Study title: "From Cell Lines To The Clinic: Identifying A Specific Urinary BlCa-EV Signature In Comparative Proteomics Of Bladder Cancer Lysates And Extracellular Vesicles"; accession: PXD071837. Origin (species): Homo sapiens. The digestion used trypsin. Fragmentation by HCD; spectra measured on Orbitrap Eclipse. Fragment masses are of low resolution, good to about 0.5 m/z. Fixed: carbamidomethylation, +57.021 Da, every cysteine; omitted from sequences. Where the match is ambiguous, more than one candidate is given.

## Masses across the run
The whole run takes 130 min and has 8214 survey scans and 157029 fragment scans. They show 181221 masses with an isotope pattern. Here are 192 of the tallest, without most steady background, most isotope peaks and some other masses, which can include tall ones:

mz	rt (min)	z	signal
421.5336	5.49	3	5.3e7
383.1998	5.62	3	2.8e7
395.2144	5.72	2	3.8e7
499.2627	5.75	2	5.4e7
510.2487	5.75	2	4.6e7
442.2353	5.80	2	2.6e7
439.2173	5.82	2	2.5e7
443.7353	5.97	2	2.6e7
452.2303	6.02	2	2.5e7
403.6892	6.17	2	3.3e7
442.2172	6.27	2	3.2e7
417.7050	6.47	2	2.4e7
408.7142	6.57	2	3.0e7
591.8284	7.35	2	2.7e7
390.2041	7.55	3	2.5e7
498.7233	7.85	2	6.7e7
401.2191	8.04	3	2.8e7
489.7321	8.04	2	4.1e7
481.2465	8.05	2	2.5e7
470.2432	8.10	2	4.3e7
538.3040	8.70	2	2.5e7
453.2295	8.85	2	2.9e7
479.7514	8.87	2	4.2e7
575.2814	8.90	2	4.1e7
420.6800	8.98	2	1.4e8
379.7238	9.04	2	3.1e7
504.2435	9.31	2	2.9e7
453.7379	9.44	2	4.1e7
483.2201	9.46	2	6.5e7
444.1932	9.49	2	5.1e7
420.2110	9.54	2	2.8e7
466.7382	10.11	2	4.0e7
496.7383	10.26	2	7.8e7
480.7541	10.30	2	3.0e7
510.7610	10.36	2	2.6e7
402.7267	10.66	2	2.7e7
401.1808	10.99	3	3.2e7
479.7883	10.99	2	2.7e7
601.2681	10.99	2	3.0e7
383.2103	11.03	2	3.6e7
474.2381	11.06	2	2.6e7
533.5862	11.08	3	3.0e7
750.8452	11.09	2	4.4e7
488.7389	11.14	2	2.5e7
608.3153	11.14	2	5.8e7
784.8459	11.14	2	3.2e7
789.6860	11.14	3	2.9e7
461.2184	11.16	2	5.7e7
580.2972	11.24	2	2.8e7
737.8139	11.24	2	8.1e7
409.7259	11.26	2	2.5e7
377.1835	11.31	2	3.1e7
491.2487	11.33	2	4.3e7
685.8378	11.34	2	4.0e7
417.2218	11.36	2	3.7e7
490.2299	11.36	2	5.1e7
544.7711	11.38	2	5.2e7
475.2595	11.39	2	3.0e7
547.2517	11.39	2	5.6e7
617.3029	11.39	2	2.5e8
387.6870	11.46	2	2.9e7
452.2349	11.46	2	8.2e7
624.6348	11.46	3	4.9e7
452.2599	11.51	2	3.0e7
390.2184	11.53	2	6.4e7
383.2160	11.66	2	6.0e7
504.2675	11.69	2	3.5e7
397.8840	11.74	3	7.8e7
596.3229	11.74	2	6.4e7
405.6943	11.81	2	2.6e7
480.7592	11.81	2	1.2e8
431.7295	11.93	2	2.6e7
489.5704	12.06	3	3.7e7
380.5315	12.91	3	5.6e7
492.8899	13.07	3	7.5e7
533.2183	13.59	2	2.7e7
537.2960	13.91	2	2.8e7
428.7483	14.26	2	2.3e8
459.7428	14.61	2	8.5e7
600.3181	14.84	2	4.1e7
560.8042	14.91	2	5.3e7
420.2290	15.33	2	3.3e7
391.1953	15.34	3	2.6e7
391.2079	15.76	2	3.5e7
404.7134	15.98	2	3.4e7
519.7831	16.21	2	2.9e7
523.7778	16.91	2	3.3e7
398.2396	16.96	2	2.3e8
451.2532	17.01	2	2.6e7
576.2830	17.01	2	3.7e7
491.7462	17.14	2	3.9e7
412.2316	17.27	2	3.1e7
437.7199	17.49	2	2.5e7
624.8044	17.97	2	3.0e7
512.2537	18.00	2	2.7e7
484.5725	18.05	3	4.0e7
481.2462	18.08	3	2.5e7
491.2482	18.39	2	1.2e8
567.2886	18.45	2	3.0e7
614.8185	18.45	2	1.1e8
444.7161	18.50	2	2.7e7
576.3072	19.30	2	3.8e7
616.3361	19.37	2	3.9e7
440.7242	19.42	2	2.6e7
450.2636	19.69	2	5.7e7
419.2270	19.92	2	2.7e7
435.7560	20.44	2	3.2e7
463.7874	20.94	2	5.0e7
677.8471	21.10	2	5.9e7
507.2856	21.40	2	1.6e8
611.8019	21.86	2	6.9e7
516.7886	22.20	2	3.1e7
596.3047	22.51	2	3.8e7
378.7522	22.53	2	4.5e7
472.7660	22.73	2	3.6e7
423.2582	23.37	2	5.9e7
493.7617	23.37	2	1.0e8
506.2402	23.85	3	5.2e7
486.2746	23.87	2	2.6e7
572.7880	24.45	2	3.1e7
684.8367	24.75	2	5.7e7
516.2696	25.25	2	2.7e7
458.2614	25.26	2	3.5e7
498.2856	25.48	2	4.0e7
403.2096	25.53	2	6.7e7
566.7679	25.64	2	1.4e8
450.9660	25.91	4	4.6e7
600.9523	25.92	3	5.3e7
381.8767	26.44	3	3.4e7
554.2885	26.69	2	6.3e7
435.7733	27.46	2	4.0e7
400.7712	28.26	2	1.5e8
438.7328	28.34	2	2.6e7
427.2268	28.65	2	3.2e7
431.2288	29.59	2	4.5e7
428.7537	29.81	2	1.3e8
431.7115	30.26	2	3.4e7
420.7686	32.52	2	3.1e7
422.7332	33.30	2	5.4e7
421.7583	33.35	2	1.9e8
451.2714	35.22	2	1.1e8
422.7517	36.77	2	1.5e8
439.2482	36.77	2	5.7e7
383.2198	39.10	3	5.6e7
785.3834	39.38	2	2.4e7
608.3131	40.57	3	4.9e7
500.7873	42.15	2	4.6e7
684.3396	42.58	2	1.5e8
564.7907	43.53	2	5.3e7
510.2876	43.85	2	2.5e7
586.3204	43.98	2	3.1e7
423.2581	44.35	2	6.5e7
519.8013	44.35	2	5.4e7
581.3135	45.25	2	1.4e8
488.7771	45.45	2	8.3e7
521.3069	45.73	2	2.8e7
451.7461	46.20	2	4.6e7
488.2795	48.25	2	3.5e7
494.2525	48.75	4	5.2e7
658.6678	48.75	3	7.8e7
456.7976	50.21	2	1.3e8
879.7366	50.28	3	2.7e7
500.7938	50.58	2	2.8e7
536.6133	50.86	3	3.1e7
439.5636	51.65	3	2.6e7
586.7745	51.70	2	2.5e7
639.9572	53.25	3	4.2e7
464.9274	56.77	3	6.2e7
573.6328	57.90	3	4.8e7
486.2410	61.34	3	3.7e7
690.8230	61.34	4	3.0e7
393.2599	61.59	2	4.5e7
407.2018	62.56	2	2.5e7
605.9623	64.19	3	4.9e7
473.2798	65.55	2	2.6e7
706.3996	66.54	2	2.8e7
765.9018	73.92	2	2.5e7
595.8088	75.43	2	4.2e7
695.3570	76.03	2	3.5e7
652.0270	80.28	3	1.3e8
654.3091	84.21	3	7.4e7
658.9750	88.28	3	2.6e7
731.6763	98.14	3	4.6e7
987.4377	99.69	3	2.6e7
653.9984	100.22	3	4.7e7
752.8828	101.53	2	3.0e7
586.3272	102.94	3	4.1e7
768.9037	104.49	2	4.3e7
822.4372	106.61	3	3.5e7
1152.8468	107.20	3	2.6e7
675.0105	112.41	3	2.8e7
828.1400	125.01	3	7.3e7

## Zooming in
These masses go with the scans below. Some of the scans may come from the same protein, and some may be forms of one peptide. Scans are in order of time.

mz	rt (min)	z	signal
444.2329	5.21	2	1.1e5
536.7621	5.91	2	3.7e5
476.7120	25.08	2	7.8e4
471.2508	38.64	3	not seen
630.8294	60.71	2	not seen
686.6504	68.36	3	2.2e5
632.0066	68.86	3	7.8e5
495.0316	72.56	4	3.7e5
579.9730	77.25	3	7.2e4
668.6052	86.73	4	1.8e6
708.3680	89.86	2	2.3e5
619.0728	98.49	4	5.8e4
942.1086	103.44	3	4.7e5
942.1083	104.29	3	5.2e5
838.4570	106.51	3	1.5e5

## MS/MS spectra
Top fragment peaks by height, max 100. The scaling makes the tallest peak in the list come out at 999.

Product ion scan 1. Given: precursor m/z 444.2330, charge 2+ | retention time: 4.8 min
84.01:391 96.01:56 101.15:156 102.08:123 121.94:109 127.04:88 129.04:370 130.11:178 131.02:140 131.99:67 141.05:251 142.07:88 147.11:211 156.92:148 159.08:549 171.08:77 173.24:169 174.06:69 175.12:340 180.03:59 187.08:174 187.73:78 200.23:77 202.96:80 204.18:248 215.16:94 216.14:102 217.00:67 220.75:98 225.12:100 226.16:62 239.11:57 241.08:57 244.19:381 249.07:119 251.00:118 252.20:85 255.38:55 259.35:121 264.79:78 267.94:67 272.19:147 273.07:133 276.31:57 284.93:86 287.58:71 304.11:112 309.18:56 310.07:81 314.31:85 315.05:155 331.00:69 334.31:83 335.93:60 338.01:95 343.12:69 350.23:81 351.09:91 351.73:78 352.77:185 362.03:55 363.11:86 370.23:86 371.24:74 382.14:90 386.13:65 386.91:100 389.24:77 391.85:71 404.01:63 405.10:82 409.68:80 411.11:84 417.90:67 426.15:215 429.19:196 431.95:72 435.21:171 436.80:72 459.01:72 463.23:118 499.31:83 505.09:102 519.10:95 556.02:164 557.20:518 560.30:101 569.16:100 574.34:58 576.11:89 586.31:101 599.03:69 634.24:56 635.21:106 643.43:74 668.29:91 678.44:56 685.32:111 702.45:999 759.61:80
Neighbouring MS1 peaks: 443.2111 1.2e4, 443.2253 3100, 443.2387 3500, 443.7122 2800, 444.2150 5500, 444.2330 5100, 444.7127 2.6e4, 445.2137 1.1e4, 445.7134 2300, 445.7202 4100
Annotation: a1 101.15, y1-H2O 129.04, y1 147.11, b2-H2O 239.11, y2 244.19, b4-H2O 411.11, b4 429.19, prec-H2O²⁺ 435.21, b5 557.20, y5 574.34
Interpretation: QQGDKSPK
Match confidence: 0.70
Also possible: TTVSHNTK (confidence 0.10)
More than one peptide fits the precursor and some of the fragments.

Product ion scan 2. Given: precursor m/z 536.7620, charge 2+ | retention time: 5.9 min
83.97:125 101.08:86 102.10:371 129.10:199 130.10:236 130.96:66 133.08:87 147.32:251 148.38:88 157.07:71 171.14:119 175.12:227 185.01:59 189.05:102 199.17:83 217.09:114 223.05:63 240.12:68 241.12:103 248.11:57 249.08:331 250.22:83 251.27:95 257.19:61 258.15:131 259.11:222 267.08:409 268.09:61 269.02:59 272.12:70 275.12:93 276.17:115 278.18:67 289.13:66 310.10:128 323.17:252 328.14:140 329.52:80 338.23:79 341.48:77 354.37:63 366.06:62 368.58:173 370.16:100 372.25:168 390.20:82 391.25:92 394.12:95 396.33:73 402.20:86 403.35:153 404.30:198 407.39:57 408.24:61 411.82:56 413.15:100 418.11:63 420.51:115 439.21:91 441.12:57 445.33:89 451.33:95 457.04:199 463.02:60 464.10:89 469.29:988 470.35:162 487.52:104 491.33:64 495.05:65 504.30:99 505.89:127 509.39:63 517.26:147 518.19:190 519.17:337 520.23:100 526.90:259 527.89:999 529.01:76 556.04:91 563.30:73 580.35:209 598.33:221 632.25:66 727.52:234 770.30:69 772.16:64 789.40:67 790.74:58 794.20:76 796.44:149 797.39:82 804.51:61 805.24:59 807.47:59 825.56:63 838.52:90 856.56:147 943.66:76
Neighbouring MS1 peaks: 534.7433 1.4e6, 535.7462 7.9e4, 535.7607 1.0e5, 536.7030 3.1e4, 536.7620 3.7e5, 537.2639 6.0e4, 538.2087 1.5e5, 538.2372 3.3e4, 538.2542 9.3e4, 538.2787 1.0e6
Annotation: a1 102.10, y1-H2O 129.10, y1-NH3 130.10, y1 147.32, a2 189.05, b2-H2O 199.17, b2 217.09, y2-H2O 257.19, y2 275.12, b3-H2O 328.14, y3-H2O 354.37, y3 372.25, y4 469.29, y4 13C 470.35, prec-H2O²⁺ 527.89, y5-H2O 580.35, y5 598.33, y6 727.52, y7-H2O 838.52, y7 856.56, y8 943.66
Interpretation: ESEEEPPKK
Match confidence: 0.99

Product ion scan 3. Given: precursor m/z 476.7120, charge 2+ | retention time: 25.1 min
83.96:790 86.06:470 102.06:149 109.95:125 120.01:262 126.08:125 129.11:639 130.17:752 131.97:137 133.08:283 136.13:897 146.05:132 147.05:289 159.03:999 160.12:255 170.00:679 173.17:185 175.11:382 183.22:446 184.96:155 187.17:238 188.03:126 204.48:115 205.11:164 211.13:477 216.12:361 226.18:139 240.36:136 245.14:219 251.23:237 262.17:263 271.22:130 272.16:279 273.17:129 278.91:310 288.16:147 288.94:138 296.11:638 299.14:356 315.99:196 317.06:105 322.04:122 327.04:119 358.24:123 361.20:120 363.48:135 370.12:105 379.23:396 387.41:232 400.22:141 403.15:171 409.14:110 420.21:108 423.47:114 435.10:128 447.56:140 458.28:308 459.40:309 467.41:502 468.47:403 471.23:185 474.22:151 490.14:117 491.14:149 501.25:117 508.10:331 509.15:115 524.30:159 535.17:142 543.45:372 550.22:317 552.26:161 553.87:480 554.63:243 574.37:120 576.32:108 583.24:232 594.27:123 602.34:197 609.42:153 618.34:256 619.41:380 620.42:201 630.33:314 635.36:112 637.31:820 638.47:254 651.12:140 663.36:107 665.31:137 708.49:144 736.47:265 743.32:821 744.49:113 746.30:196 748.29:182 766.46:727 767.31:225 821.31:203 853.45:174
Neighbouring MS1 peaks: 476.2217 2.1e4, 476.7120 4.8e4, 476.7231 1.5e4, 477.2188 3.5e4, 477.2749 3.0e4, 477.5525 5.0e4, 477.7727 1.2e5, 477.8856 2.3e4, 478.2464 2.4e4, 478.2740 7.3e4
Annotation: Imm-F 120.01, y1 175.11, a2 288.16, y3-H2O 361.20, y3 379.23, y4 508.10, y4 13C 509.15, y5 637.31, y5 13C 638.47, y6-H2O 748.29, y6 766.46, y6 13C 767.31
Interpretation: WEEEGFR
Match confidence: 0.95

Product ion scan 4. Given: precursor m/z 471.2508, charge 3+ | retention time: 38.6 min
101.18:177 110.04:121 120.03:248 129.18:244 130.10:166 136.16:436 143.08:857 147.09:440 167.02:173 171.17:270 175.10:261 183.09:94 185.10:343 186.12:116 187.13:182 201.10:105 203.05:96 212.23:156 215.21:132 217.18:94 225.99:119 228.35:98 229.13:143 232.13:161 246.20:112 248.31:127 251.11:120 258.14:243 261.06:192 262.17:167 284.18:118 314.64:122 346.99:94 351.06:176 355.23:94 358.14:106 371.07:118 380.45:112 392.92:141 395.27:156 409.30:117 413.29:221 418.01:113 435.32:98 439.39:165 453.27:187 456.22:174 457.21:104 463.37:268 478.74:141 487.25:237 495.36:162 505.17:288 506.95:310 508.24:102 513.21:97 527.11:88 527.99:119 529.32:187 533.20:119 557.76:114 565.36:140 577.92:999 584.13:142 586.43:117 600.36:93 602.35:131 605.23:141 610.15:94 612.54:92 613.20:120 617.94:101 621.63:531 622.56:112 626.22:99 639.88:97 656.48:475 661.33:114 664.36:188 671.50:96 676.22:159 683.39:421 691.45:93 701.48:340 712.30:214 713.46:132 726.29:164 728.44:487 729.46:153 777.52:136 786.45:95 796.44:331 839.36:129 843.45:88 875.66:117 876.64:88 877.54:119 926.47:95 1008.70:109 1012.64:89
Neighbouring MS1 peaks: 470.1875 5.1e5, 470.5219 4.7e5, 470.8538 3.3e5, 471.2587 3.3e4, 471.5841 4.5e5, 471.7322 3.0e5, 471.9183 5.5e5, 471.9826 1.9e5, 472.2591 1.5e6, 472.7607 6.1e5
Annotation: a2 143.08, y1 147.09, b2 171.17, b3 258.14, b4 355.23, y9²⁺ 529.32, y10²⁺ 577.92, b6 600.36, y11²⁺ 621.63, y6 656.48, y8 926.47
Interpretation: GISPMNRPPLSDK
Match confidence: 0.99

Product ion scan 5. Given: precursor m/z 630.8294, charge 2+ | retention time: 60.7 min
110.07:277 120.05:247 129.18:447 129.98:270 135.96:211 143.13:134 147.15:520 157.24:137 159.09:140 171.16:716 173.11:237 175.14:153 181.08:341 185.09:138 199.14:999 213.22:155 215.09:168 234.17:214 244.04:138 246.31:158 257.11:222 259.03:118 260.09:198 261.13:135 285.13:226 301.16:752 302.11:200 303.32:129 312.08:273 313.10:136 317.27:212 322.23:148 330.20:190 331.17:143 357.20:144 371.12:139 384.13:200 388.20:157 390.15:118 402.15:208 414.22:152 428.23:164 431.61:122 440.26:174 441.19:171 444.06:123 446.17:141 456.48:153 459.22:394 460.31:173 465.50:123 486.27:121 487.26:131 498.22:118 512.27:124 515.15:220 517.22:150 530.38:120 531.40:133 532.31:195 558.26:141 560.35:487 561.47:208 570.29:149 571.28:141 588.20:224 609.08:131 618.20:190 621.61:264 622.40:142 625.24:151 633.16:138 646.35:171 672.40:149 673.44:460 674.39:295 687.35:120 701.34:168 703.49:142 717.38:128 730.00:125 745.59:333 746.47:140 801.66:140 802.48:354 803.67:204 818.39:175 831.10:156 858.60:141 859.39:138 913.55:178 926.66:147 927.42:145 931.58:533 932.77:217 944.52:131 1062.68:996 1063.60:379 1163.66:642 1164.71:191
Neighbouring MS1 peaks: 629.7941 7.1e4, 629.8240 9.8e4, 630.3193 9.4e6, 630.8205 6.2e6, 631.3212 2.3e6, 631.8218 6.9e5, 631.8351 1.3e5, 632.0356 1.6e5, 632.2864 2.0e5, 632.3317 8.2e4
Annotation: y1-H2O 129.18, y1 147.15, a2 171.16, b2-H2O 181.08, b2 199.14, y2 246.31, b3-H2O 312.08, y3 317.27, b3 330.20, y4 388.20, b4 459.22, y6 560.35, y6 13C 561.47, b5-H2O 570.29, b5 588.20, y7 673.44, b6 701.34, y8 802.48, y8 13C 803.67, y9-H2O 913.55, y9 931.58, y9 13C 932.77, b9 944.52, y10 1062.68, y10 13C 1063.60, y11 1163.66, y11 13C 1164.71
Interpretation: PTMEEITAAAVK
Match confidence: 0.99

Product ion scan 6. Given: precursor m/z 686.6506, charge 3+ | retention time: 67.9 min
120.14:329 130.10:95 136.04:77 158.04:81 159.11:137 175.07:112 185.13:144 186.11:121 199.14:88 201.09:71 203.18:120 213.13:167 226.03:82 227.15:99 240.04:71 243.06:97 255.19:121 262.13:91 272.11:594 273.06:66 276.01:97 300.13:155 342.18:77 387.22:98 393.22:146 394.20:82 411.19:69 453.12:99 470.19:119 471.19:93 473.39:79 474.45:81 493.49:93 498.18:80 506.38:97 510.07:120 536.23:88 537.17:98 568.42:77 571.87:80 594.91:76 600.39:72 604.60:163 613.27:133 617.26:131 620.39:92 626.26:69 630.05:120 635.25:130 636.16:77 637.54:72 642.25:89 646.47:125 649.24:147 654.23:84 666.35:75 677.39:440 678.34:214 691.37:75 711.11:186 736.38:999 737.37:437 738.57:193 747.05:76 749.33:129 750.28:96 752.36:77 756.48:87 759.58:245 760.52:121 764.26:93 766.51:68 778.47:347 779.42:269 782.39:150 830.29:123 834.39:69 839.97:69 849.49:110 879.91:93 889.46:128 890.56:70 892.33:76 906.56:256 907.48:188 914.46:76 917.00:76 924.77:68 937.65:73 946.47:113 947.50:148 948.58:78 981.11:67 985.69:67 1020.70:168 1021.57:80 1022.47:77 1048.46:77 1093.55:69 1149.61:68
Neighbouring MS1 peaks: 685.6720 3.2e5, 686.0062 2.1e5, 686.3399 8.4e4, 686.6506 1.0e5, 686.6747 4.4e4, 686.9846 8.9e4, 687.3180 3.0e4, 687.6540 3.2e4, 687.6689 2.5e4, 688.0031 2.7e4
Annotation: Imm-F 120.14, y1 175.07, y2 262.13, b3-NH3 342.18, y3 393.22, y4 506.38, y5 620.39, b5 635.25, y6 677.39, y6 13C 678.34, b11²⁺ 691.37, y7 778.47, b6 782.39, y8 906.56, y8 13C 907.48
Interpretation: QETEFFQQNQTGNIMSR
Match confidence: 0.99

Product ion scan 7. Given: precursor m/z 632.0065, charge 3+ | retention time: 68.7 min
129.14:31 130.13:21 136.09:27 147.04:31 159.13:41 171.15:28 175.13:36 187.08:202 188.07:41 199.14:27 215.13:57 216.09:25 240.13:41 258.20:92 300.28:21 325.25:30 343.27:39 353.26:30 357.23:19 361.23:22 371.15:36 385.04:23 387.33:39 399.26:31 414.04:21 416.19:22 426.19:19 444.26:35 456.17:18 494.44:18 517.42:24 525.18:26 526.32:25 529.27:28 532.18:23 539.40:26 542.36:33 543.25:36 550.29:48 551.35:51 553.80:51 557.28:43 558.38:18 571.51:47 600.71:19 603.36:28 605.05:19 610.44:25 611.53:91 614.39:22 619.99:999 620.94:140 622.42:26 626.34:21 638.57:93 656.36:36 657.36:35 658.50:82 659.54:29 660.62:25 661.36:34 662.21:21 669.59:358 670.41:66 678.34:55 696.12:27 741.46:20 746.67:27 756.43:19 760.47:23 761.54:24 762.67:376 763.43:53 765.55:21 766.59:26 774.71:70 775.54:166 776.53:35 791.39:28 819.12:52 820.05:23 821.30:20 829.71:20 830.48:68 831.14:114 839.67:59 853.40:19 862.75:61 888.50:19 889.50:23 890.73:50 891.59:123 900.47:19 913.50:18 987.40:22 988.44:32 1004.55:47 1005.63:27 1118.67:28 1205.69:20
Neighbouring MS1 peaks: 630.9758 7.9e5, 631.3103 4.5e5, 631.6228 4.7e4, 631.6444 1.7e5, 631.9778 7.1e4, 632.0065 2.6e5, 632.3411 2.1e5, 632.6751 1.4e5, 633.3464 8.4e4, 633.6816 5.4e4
Annotation: Imm-W 159.13, b2 171.15, y1 175.13, b3 258.20, b4-H2O 353.26, b4 371.15, b5 557.28, b5 13C 558.38, y13²⁺ 619.99, b6 656.36, y14²⁺ 669.59, y15²⁺ 762.67, y16²⁺ 819.12
Interpretation: LGSLWVPGGQGGSGNPVRR
Match confidence: 0.99

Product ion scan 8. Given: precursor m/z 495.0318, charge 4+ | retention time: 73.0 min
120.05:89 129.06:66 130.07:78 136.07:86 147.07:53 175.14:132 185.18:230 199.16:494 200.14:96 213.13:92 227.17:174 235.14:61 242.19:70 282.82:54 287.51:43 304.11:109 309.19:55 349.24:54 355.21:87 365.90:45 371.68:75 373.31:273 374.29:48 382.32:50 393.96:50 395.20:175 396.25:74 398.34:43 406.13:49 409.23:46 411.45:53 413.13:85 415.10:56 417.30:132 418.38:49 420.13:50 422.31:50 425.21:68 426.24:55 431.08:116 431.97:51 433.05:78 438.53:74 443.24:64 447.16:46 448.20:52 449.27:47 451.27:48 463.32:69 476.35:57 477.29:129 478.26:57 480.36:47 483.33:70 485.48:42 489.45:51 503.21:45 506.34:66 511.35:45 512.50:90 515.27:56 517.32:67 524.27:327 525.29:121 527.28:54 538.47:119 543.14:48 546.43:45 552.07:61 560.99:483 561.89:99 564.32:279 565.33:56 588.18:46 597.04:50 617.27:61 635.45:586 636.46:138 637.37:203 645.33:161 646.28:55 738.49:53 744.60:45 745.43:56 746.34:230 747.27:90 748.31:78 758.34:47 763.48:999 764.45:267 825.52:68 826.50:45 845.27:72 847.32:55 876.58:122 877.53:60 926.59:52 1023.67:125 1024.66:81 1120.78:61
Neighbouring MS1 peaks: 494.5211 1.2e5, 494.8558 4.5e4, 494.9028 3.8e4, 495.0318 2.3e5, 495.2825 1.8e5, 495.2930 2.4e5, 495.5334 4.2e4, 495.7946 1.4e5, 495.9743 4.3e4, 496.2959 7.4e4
Annotation: y1 175.14, a2 185.18, b2 213.13, a3 242.19, y3 425.21, y9²⁺ 512.50, y4 538.47, y10²⁺ 560.99, b17³⁺ or y16-H2O³⁺ 564.32, y5 637.37, y12²⁺ 645.33, y6 738.49, y7 825.52, y7 13C 826.50, y8 926.59, y9 1023.67, y9 13C 1024.66, y10 1120.78
Interpretation: VLGAPHNPAPPTSTVIHIR
Match confidence: 0.99

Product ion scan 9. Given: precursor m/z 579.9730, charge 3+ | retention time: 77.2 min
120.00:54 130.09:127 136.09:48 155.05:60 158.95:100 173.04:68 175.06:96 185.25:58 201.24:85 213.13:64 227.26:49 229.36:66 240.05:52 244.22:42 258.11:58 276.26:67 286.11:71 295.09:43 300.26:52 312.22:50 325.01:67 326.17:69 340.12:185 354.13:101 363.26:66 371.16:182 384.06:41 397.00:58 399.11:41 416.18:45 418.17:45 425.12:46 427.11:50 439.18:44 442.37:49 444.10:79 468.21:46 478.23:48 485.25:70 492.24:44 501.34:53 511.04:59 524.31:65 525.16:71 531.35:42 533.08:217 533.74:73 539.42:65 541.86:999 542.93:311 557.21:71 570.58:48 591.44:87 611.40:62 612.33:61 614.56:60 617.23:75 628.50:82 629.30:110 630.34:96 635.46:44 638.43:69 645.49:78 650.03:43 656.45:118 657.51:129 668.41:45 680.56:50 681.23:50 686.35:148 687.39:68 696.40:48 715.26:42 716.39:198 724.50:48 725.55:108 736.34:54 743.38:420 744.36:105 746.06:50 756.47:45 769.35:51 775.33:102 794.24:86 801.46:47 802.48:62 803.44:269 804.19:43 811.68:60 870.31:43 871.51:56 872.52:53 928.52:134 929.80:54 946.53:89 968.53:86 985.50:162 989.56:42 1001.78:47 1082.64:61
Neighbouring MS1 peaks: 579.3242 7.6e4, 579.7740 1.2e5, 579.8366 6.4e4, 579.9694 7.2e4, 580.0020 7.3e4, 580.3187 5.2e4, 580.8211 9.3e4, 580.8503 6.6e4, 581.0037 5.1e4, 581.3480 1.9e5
Against scan 7, the neutral mass is about 156.10 Da lighter. Shared peaks include that scan's b3, b5, b6 and y1. Shifted by that mass, divided by the ion's charge: scan 7's y13²⁺ to 541.86 (y12²⁺ here), y14²⁺ to 591.44 (y13²⁺ here).
Annotation: Imm-W 158.95, y1 175.06, b3 258.11, b4 or y3 371.16, y4-NH3 468.21, y4 485.25, y5-H2O 524.31, y12²⁺ 541.86, b5 557.21, y13²⁺ 591.44, y6 629.30, b6 656.45, y7 686.35, y7 13C 687.39, y8 743.38, y8 13C 744.36, y9 871.51, y10 928.52, y11 985.50
Interpretation: LGSLWVPGGQGGSGNPVR
Match confidence: 0.99

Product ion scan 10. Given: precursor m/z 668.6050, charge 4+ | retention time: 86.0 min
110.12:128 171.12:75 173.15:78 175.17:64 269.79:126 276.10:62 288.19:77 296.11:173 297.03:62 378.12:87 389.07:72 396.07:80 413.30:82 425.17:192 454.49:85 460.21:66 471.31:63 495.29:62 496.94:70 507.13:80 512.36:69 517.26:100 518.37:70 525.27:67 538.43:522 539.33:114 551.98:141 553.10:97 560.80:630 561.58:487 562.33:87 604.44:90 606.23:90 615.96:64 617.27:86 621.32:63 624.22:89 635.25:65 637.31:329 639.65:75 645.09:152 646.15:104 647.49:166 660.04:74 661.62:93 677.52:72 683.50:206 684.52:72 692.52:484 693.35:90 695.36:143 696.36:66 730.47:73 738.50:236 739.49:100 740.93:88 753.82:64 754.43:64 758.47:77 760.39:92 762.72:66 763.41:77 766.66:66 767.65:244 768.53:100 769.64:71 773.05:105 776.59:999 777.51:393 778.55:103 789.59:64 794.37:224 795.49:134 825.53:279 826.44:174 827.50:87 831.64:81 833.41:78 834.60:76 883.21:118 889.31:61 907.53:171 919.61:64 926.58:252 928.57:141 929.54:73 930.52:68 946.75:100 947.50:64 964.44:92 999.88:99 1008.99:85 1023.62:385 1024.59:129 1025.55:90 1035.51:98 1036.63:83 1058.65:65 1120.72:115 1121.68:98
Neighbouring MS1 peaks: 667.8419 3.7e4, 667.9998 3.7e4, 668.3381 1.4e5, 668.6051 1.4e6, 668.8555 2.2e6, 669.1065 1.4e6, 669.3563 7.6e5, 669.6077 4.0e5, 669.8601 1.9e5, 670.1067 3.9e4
Relative to scan 8, this peptide measures about 694.29 Da heavier. Recurring here: that scan's y5, y6, y7, y8, y9, y10, y10²⁺ and y12²⁺. Shifted by that mass: that scan's b2 to 907.53 (b8 here).
Annotation: Imm-H 110.12, y1 175.17, y4²⁺ 269.79, y2 288.19, b3 396.07, y7²⁺ 413.30, y3 425.17, b8²⁺ 454.49, b4 525.27, y4 538.43, y4 13C 539.33, y10²⁺ 560.80, b5 624.22, y5 637.31, y12²⁺ 645.09, b13-H2O²⁺ or y20³⁺ 683.50, b13²⁺ 692.52, b6 695.36, b6 13C 696.36, y6 738.50, y6 13C 739.49, b14²⁺ 740.93, b15²⁺ 776.59, b7 794.37, b7 13C 795.49, y7 825.53, y7 13C 826.44, y17²⁺ 883.21, b8 907.53, y8 926.58, b9 964.44, b20-H2O²⁺ 1008.99, y9 1023.62, b10 1035.51, y10 1120.72, y10 13C 1121.68
Interpretation: EEHEVAVLGAPHNPAPPTSTVIHIR
Match confidence: 0.99

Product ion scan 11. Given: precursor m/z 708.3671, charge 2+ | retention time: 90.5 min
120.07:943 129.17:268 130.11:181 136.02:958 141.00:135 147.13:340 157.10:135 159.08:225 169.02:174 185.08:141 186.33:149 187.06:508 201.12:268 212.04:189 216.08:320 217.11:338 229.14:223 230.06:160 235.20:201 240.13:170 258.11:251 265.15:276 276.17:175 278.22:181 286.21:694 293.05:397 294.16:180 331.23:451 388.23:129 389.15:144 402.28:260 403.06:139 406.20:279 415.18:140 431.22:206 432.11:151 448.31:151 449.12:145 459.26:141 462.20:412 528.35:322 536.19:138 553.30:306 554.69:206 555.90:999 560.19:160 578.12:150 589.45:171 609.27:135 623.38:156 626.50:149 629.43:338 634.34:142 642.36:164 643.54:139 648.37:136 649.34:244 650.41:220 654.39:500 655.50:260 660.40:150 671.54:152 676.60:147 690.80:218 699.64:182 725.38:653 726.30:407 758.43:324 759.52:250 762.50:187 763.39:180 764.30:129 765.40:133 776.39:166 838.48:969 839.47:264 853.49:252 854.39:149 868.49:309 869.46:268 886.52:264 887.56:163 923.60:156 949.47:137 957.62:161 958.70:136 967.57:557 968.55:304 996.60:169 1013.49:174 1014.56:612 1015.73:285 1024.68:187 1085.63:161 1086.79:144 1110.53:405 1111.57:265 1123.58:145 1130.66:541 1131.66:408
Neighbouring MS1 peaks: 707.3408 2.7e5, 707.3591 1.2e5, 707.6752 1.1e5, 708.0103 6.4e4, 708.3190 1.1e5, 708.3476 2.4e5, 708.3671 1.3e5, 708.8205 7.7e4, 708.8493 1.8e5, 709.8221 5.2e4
Annotation: y1 147.13, Imm-W 159.08, b2 217.11, y3 331.23, y4 402.28, a5 431.22, b5 459.26, prec-H2O²⁺ 699.64, y7 758.43, y8 886.52, y8 13C 887.56, y9 957.62, y10 1014.56, y10 13C 1015.73, y11 1085.63
Interpretation: SENAGAQGWLAALK
Match confidence: 0.90

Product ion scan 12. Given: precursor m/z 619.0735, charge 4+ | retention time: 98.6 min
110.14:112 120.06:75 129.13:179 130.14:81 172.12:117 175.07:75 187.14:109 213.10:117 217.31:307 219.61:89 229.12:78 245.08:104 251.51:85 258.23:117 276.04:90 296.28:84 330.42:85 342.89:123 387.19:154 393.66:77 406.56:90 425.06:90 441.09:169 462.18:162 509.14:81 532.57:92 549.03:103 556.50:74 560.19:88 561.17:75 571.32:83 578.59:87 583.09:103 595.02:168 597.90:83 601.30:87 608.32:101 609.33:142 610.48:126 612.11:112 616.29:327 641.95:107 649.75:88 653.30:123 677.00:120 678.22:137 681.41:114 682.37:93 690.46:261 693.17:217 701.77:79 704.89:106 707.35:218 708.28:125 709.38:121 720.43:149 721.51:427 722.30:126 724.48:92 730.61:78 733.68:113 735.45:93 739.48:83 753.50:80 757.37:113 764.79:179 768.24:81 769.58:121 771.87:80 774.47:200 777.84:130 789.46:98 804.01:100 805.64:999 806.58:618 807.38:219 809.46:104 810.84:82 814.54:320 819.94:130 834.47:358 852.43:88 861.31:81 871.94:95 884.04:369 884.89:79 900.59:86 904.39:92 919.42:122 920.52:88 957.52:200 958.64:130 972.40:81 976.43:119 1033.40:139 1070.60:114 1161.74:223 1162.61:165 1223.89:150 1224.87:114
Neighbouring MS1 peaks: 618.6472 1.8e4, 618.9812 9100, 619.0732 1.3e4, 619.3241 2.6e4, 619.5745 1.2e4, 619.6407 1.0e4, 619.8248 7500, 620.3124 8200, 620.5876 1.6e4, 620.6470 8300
Annotation: Imm-H 110.14, b2 129.13, y2-H2O 258.23, y2 276.04, b5 509.14, b6 608.32, y5-NH3 616.29, b7 707.35, b7 13C 708.28, y6 720.43, y12²⁺ 721.51, b8-NH3 789.46, y14²⁺ 834.47, y15²⁺ 884.04, b9 919.42, b9 13C 920.52
Interpretation: AGHDQVVVLLHDVRDVSVEEEK
Match confidence: 0.99

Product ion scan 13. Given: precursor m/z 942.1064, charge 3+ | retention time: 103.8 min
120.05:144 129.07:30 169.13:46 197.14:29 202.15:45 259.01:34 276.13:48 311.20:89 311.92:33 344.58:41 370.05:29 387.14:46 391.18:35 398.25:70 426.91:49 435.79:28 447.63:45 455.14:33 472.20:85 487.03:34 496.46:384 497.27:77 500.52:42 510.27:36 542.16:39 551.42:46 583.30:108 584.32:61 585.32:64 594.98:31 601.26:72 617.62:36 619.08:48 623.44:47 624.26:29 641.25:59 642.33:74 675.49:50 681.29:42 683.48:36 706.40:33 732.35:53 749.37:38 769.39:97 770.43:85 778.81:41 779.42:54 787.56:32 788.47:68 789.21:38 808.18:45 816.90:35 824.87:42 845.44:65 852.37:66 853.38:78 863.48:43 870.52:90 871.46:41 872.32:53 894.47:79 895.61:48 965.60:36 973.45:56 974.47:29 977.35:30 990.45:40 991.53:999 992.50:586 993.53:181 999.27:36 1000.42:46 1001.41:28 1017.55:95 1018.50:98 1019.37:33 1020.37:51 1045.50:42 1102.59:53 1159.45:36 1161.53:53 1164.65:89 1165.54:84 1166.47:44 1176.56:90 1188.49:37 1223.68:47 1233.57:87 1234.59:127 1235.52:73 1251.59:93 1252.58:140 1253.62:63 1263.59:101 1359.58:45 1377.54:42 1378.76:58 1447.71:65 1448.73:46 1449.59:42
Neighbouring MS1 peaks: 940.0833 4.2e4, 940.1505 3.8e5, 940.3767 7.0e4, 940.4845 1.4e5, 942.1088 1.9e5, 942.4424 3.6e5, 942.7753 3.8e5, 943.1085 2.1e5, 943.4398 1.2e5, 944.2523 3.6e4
Annotation: Imm-F 120.05, a2 276.13, y3 391.18, y8²⁺ 496.46, b4 542.16, b5 641.25, y5 683.48, b6 769.39, y14²⁺ 787.56, b14²⁺ 824.87, b7-H2O 852.37, b7 870.52, b7 13C 871.46, y7 894.47, y7 13C 895.61, y8 991.53, y8 13C 992.50, b8-NH3 1000.42, b8-NH3 13C 1001.41, b8 1017.55, b9 1164.65, y10 1176.56, b10-H2O 1233.57, b10-NH3 1234.59, b10-NH3 13C 1235.52, b10 1251.59, y22-H2O²⁺ or y22-NH3²⁺ 1252.58, y11 1263.59, y12 1377.54, b12 1447.71, b12 13C 1448.73
Interpretation: (+42.01)-M(+15.99)NHTVQTFFSPVNSGQPPNYEMLK
Match confidence: 0.98

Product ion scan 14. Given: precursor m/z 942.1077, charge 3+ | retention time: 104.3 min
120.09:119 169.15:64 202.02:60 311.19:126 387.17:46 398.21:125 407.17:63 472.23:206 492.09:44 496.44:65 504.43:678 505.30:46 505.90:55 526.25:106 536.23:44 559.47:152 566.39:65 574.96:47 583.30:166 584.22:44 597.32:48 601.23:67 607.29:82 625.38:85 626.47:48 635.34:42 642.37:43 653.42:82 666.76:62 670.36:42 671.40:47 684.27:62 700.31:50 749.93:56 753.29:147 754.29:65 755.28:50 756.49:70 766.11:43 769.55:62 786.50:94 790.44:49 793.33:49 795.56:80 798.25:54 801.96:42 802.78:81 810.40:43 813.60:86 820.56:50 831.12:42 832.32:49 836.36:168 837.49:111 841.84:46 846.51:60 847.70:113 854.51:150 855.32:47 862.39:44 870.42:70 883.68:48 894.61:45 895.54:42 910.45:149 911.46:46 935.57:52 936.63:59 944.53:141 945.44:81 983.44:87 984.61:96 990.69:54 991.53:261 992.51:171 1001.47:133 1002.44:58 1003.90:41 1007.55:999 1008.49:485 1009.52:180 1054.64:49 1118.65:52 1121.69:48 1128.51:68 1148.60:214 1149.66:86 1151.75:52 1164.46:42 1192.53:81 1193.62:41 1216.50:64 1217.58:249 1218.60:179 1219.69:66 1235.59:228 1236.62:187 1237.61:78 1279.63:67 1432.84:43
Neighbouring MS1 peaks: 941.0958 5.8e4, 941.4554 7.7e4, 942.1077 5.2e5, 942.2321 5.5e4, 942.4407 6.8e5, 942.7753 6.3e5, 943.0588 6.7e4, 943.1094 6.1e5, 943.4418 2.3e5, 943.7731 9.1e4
Annotation: Imm-F 120.09, y8²⁺ 504.43, b4 526.25, y4 536.23, b5-H2O 607.29, b5 625.38, b6 753.29, b6 13C 754.29, y14-H2O²⁺ 786.50, y14²⁺ 795.56, y6 813.60, b7-H2O 836.36, b7-H2O 13C 837.49, b7 854.51, b7 13C 855.32, y7 910.45, y7 13C 911.46, b8-H2O 983.44, b8 1001.47, b8 13C 1002.44, y8 1007.55, y8 13C 1008.49, b9 1148.60, b9 13C 1149.66, y10 1192.53, y10 13C 1193.62, b10-H2O 1217.58, b10 1235.59, b10 13C 1236.62, y11 1279.63
Interpretation: (+42.01)-MNHTVQTFFSPVNSGQPPNYEM(+15.99)LK
Match confidence: 0.99

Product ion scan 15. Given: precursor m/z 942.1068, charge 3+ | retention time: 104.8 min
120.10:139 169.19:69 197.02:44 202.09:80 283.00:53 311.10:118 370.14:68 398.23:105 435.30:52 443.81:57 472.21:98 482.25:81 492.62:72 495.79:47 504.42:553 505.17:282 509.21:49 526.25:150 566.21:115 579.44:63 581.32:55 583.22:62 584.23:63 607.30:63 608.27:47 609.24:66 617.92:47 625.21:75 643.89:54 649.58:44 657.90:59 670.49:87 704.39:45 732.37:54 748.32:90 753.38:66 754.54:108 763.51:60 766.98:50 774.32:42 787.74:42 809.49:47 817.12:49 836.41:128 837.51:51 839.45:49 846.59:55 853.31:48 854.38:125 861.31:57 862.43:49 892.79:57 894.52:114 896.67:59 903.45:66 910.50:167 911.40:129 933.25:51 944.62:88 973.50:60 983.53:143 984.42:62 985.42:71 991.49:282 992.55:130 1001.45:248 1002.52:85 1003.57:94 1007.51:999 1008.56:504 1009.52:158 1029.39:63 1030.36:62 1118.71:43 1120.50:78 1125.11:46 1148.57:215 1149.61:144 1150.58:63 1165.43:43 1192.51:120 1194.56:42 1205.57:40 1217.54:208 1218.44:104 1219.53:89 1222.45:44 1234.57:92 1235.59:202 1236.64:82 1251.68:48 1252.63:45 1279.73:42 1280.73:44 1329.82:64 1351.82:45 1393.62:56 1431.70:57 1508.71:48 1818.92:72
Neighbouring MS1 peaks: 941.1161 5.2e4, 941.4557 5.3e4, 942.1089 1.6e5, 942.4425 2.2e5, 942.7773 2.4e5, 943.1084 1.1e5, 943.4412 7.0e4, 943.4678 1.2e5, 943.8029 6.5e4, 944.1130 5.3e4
Same precursor as scan 14. Recurring here: scan 14's b8, b9, b10, y7, y8, y8²⁺, y10 and y11.
Annotation: Imm-F 120.10, y8²⁺ 504.42, b4-NH3 509.21, b4 526.25, b5-H2O 607.30, b5 625.21, b6 753.38, b14²⁺ 817.12, b7-H2O or b15-H2O²⁺ 836.41, b7 854.38, y16-H2O²⁺ 903.45, y7 910.50, a8 973.50, b8-H2O 983.53, b8 1001.45, b8 13C 1002.52, y8 1007.51, y8 13C 1008.56, b9 1148.57, b9 13C 1149.61, y10 1192.51, b10-H2O 1217.54, b10-H2O 13C 1218.44, b10 1235.59, b10 13C 1236.64, y11 1279.73, y12 1393.62, b12 1431.70
Interpretation: (+42.01)-MNHTVQTFFSPVNSGQPPNYEM(+15.99)LK
Match confidence: 0.99

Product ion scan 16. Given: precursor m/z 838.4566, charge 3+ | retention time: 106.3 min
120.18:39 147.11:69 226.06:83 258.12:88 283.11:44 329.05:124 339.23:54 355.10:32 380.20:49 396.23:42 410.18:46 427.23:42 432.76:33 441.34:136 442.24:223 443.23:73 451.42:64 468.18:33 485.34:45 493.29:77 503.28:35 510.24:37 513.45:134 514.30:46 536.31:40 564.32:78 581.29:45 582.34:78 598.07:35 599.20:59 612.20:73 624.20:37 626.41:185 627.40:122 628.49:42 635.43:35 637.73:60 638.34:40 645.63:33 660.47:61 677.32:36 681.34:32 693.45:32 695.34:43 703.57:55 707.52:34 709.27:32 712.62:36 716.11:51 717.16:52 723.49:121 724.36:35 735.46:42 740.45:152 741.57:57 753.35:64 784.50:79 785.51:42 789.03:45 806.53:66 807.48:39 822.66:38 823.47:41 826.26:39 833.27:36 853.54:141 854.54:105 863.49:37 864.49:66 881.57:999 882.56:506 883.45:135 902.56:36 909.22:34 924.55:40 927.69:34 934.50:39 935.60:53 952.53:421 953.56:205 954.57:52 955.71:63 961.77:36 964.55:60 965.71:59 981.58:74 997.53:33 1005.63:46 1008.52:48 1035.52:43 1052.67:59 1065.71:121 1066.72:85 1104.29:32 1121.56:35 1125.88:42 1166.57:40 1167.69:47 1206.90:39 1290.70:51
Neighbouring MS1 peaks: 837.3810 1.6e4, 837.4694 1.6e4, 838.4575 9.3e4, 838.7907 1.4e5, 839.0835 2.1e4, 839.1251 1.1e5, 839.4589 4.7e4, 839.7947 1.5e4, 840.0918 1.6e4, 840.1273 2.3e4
Annotation: y1 147.11, b2 258.12, b3 329.05, y8²⁺ 441.34, b4 442.24, b4 13C 443.23, b5 513.45, b5 13C 514.30, b6 626.41, b7 740.45, b7 13C 741.57, y7 784.50, y7 13C 785.51, b8 853.54, y8-NH3 864.49, y8 881.57, y8 13C 882.56, y9 952.53, y9 13C 953.56, b9-NH3 964.55, b9 981.58, b10 1052.67, y10 1065.71, y10 13C 1066.72, b11 1166.57, y12 1290.70
Interpretation: PCAIALNIQANGPQIAPPNAILEK
Match confidence: 0.99

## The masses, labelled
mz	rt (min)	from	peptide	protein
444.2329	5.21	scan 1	QQGDKSPK (uncertain)	PUM3, if the peptide is right
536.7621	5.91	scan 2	ESEEEPPKK	DEK
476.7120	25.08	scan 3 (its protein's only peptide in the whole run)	WEEEGFR	UAP1L1 (rests on one peptide)
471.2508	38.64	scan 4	GISPMNRPPLSDK	FYTTD1
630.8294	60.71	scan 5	PTMEEITAAAVK	TAP1
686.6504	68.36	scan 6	QETEFFQQNQTGNIMSR	TAP1
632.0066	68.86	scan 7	LGSLWVPGGQGGSGNPVRR	TAP1
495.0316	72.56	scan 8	VLGAPHNPAPPTSTVIHIR	IFITM3
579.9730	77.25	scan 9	LGSLWVPGGQGGSGNPVR	TAP1
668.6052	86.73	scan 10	EEHEVAVLGAPHNPAPPTSTVIHIR	IFITM3
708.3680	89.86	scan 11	SENAGAQGWLAALK	TAP1
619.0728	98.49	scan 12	AGHDQVVVLLHDVRDVSVEEEK	CYBC1
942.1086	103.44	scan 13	(+42.01)-M(+15.99)NHTVQTFFSPVNSGQPPNYEMLK	IFITM3 (or a close relative)
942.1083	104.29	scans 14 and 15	(+42.01)-MNHTVQTFFSPVNSGQPPNYEM(+15.99)LK	IFITM3 (or a close relative)
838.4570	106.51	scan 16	PCAIALNIQANGPQIAPPNAILEK	CERS6

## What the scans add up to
- Scans 5, 6, 7, 9 and 11: 5 peptides of Antigen peptide transporter 1 (TAP1, Q03518). These scans cover residues 84-97, 157-175, 271-287 and 607-618 of its 748 residues.
- Scans 8, 10, 13, 14 and 15: 3 peptides of Interferon-induced transmembrane protein 3 (IFITM3, Q01628). These scans cover residues 1-49 of its 133 residues. 1 of the peptides could also come from a close relative.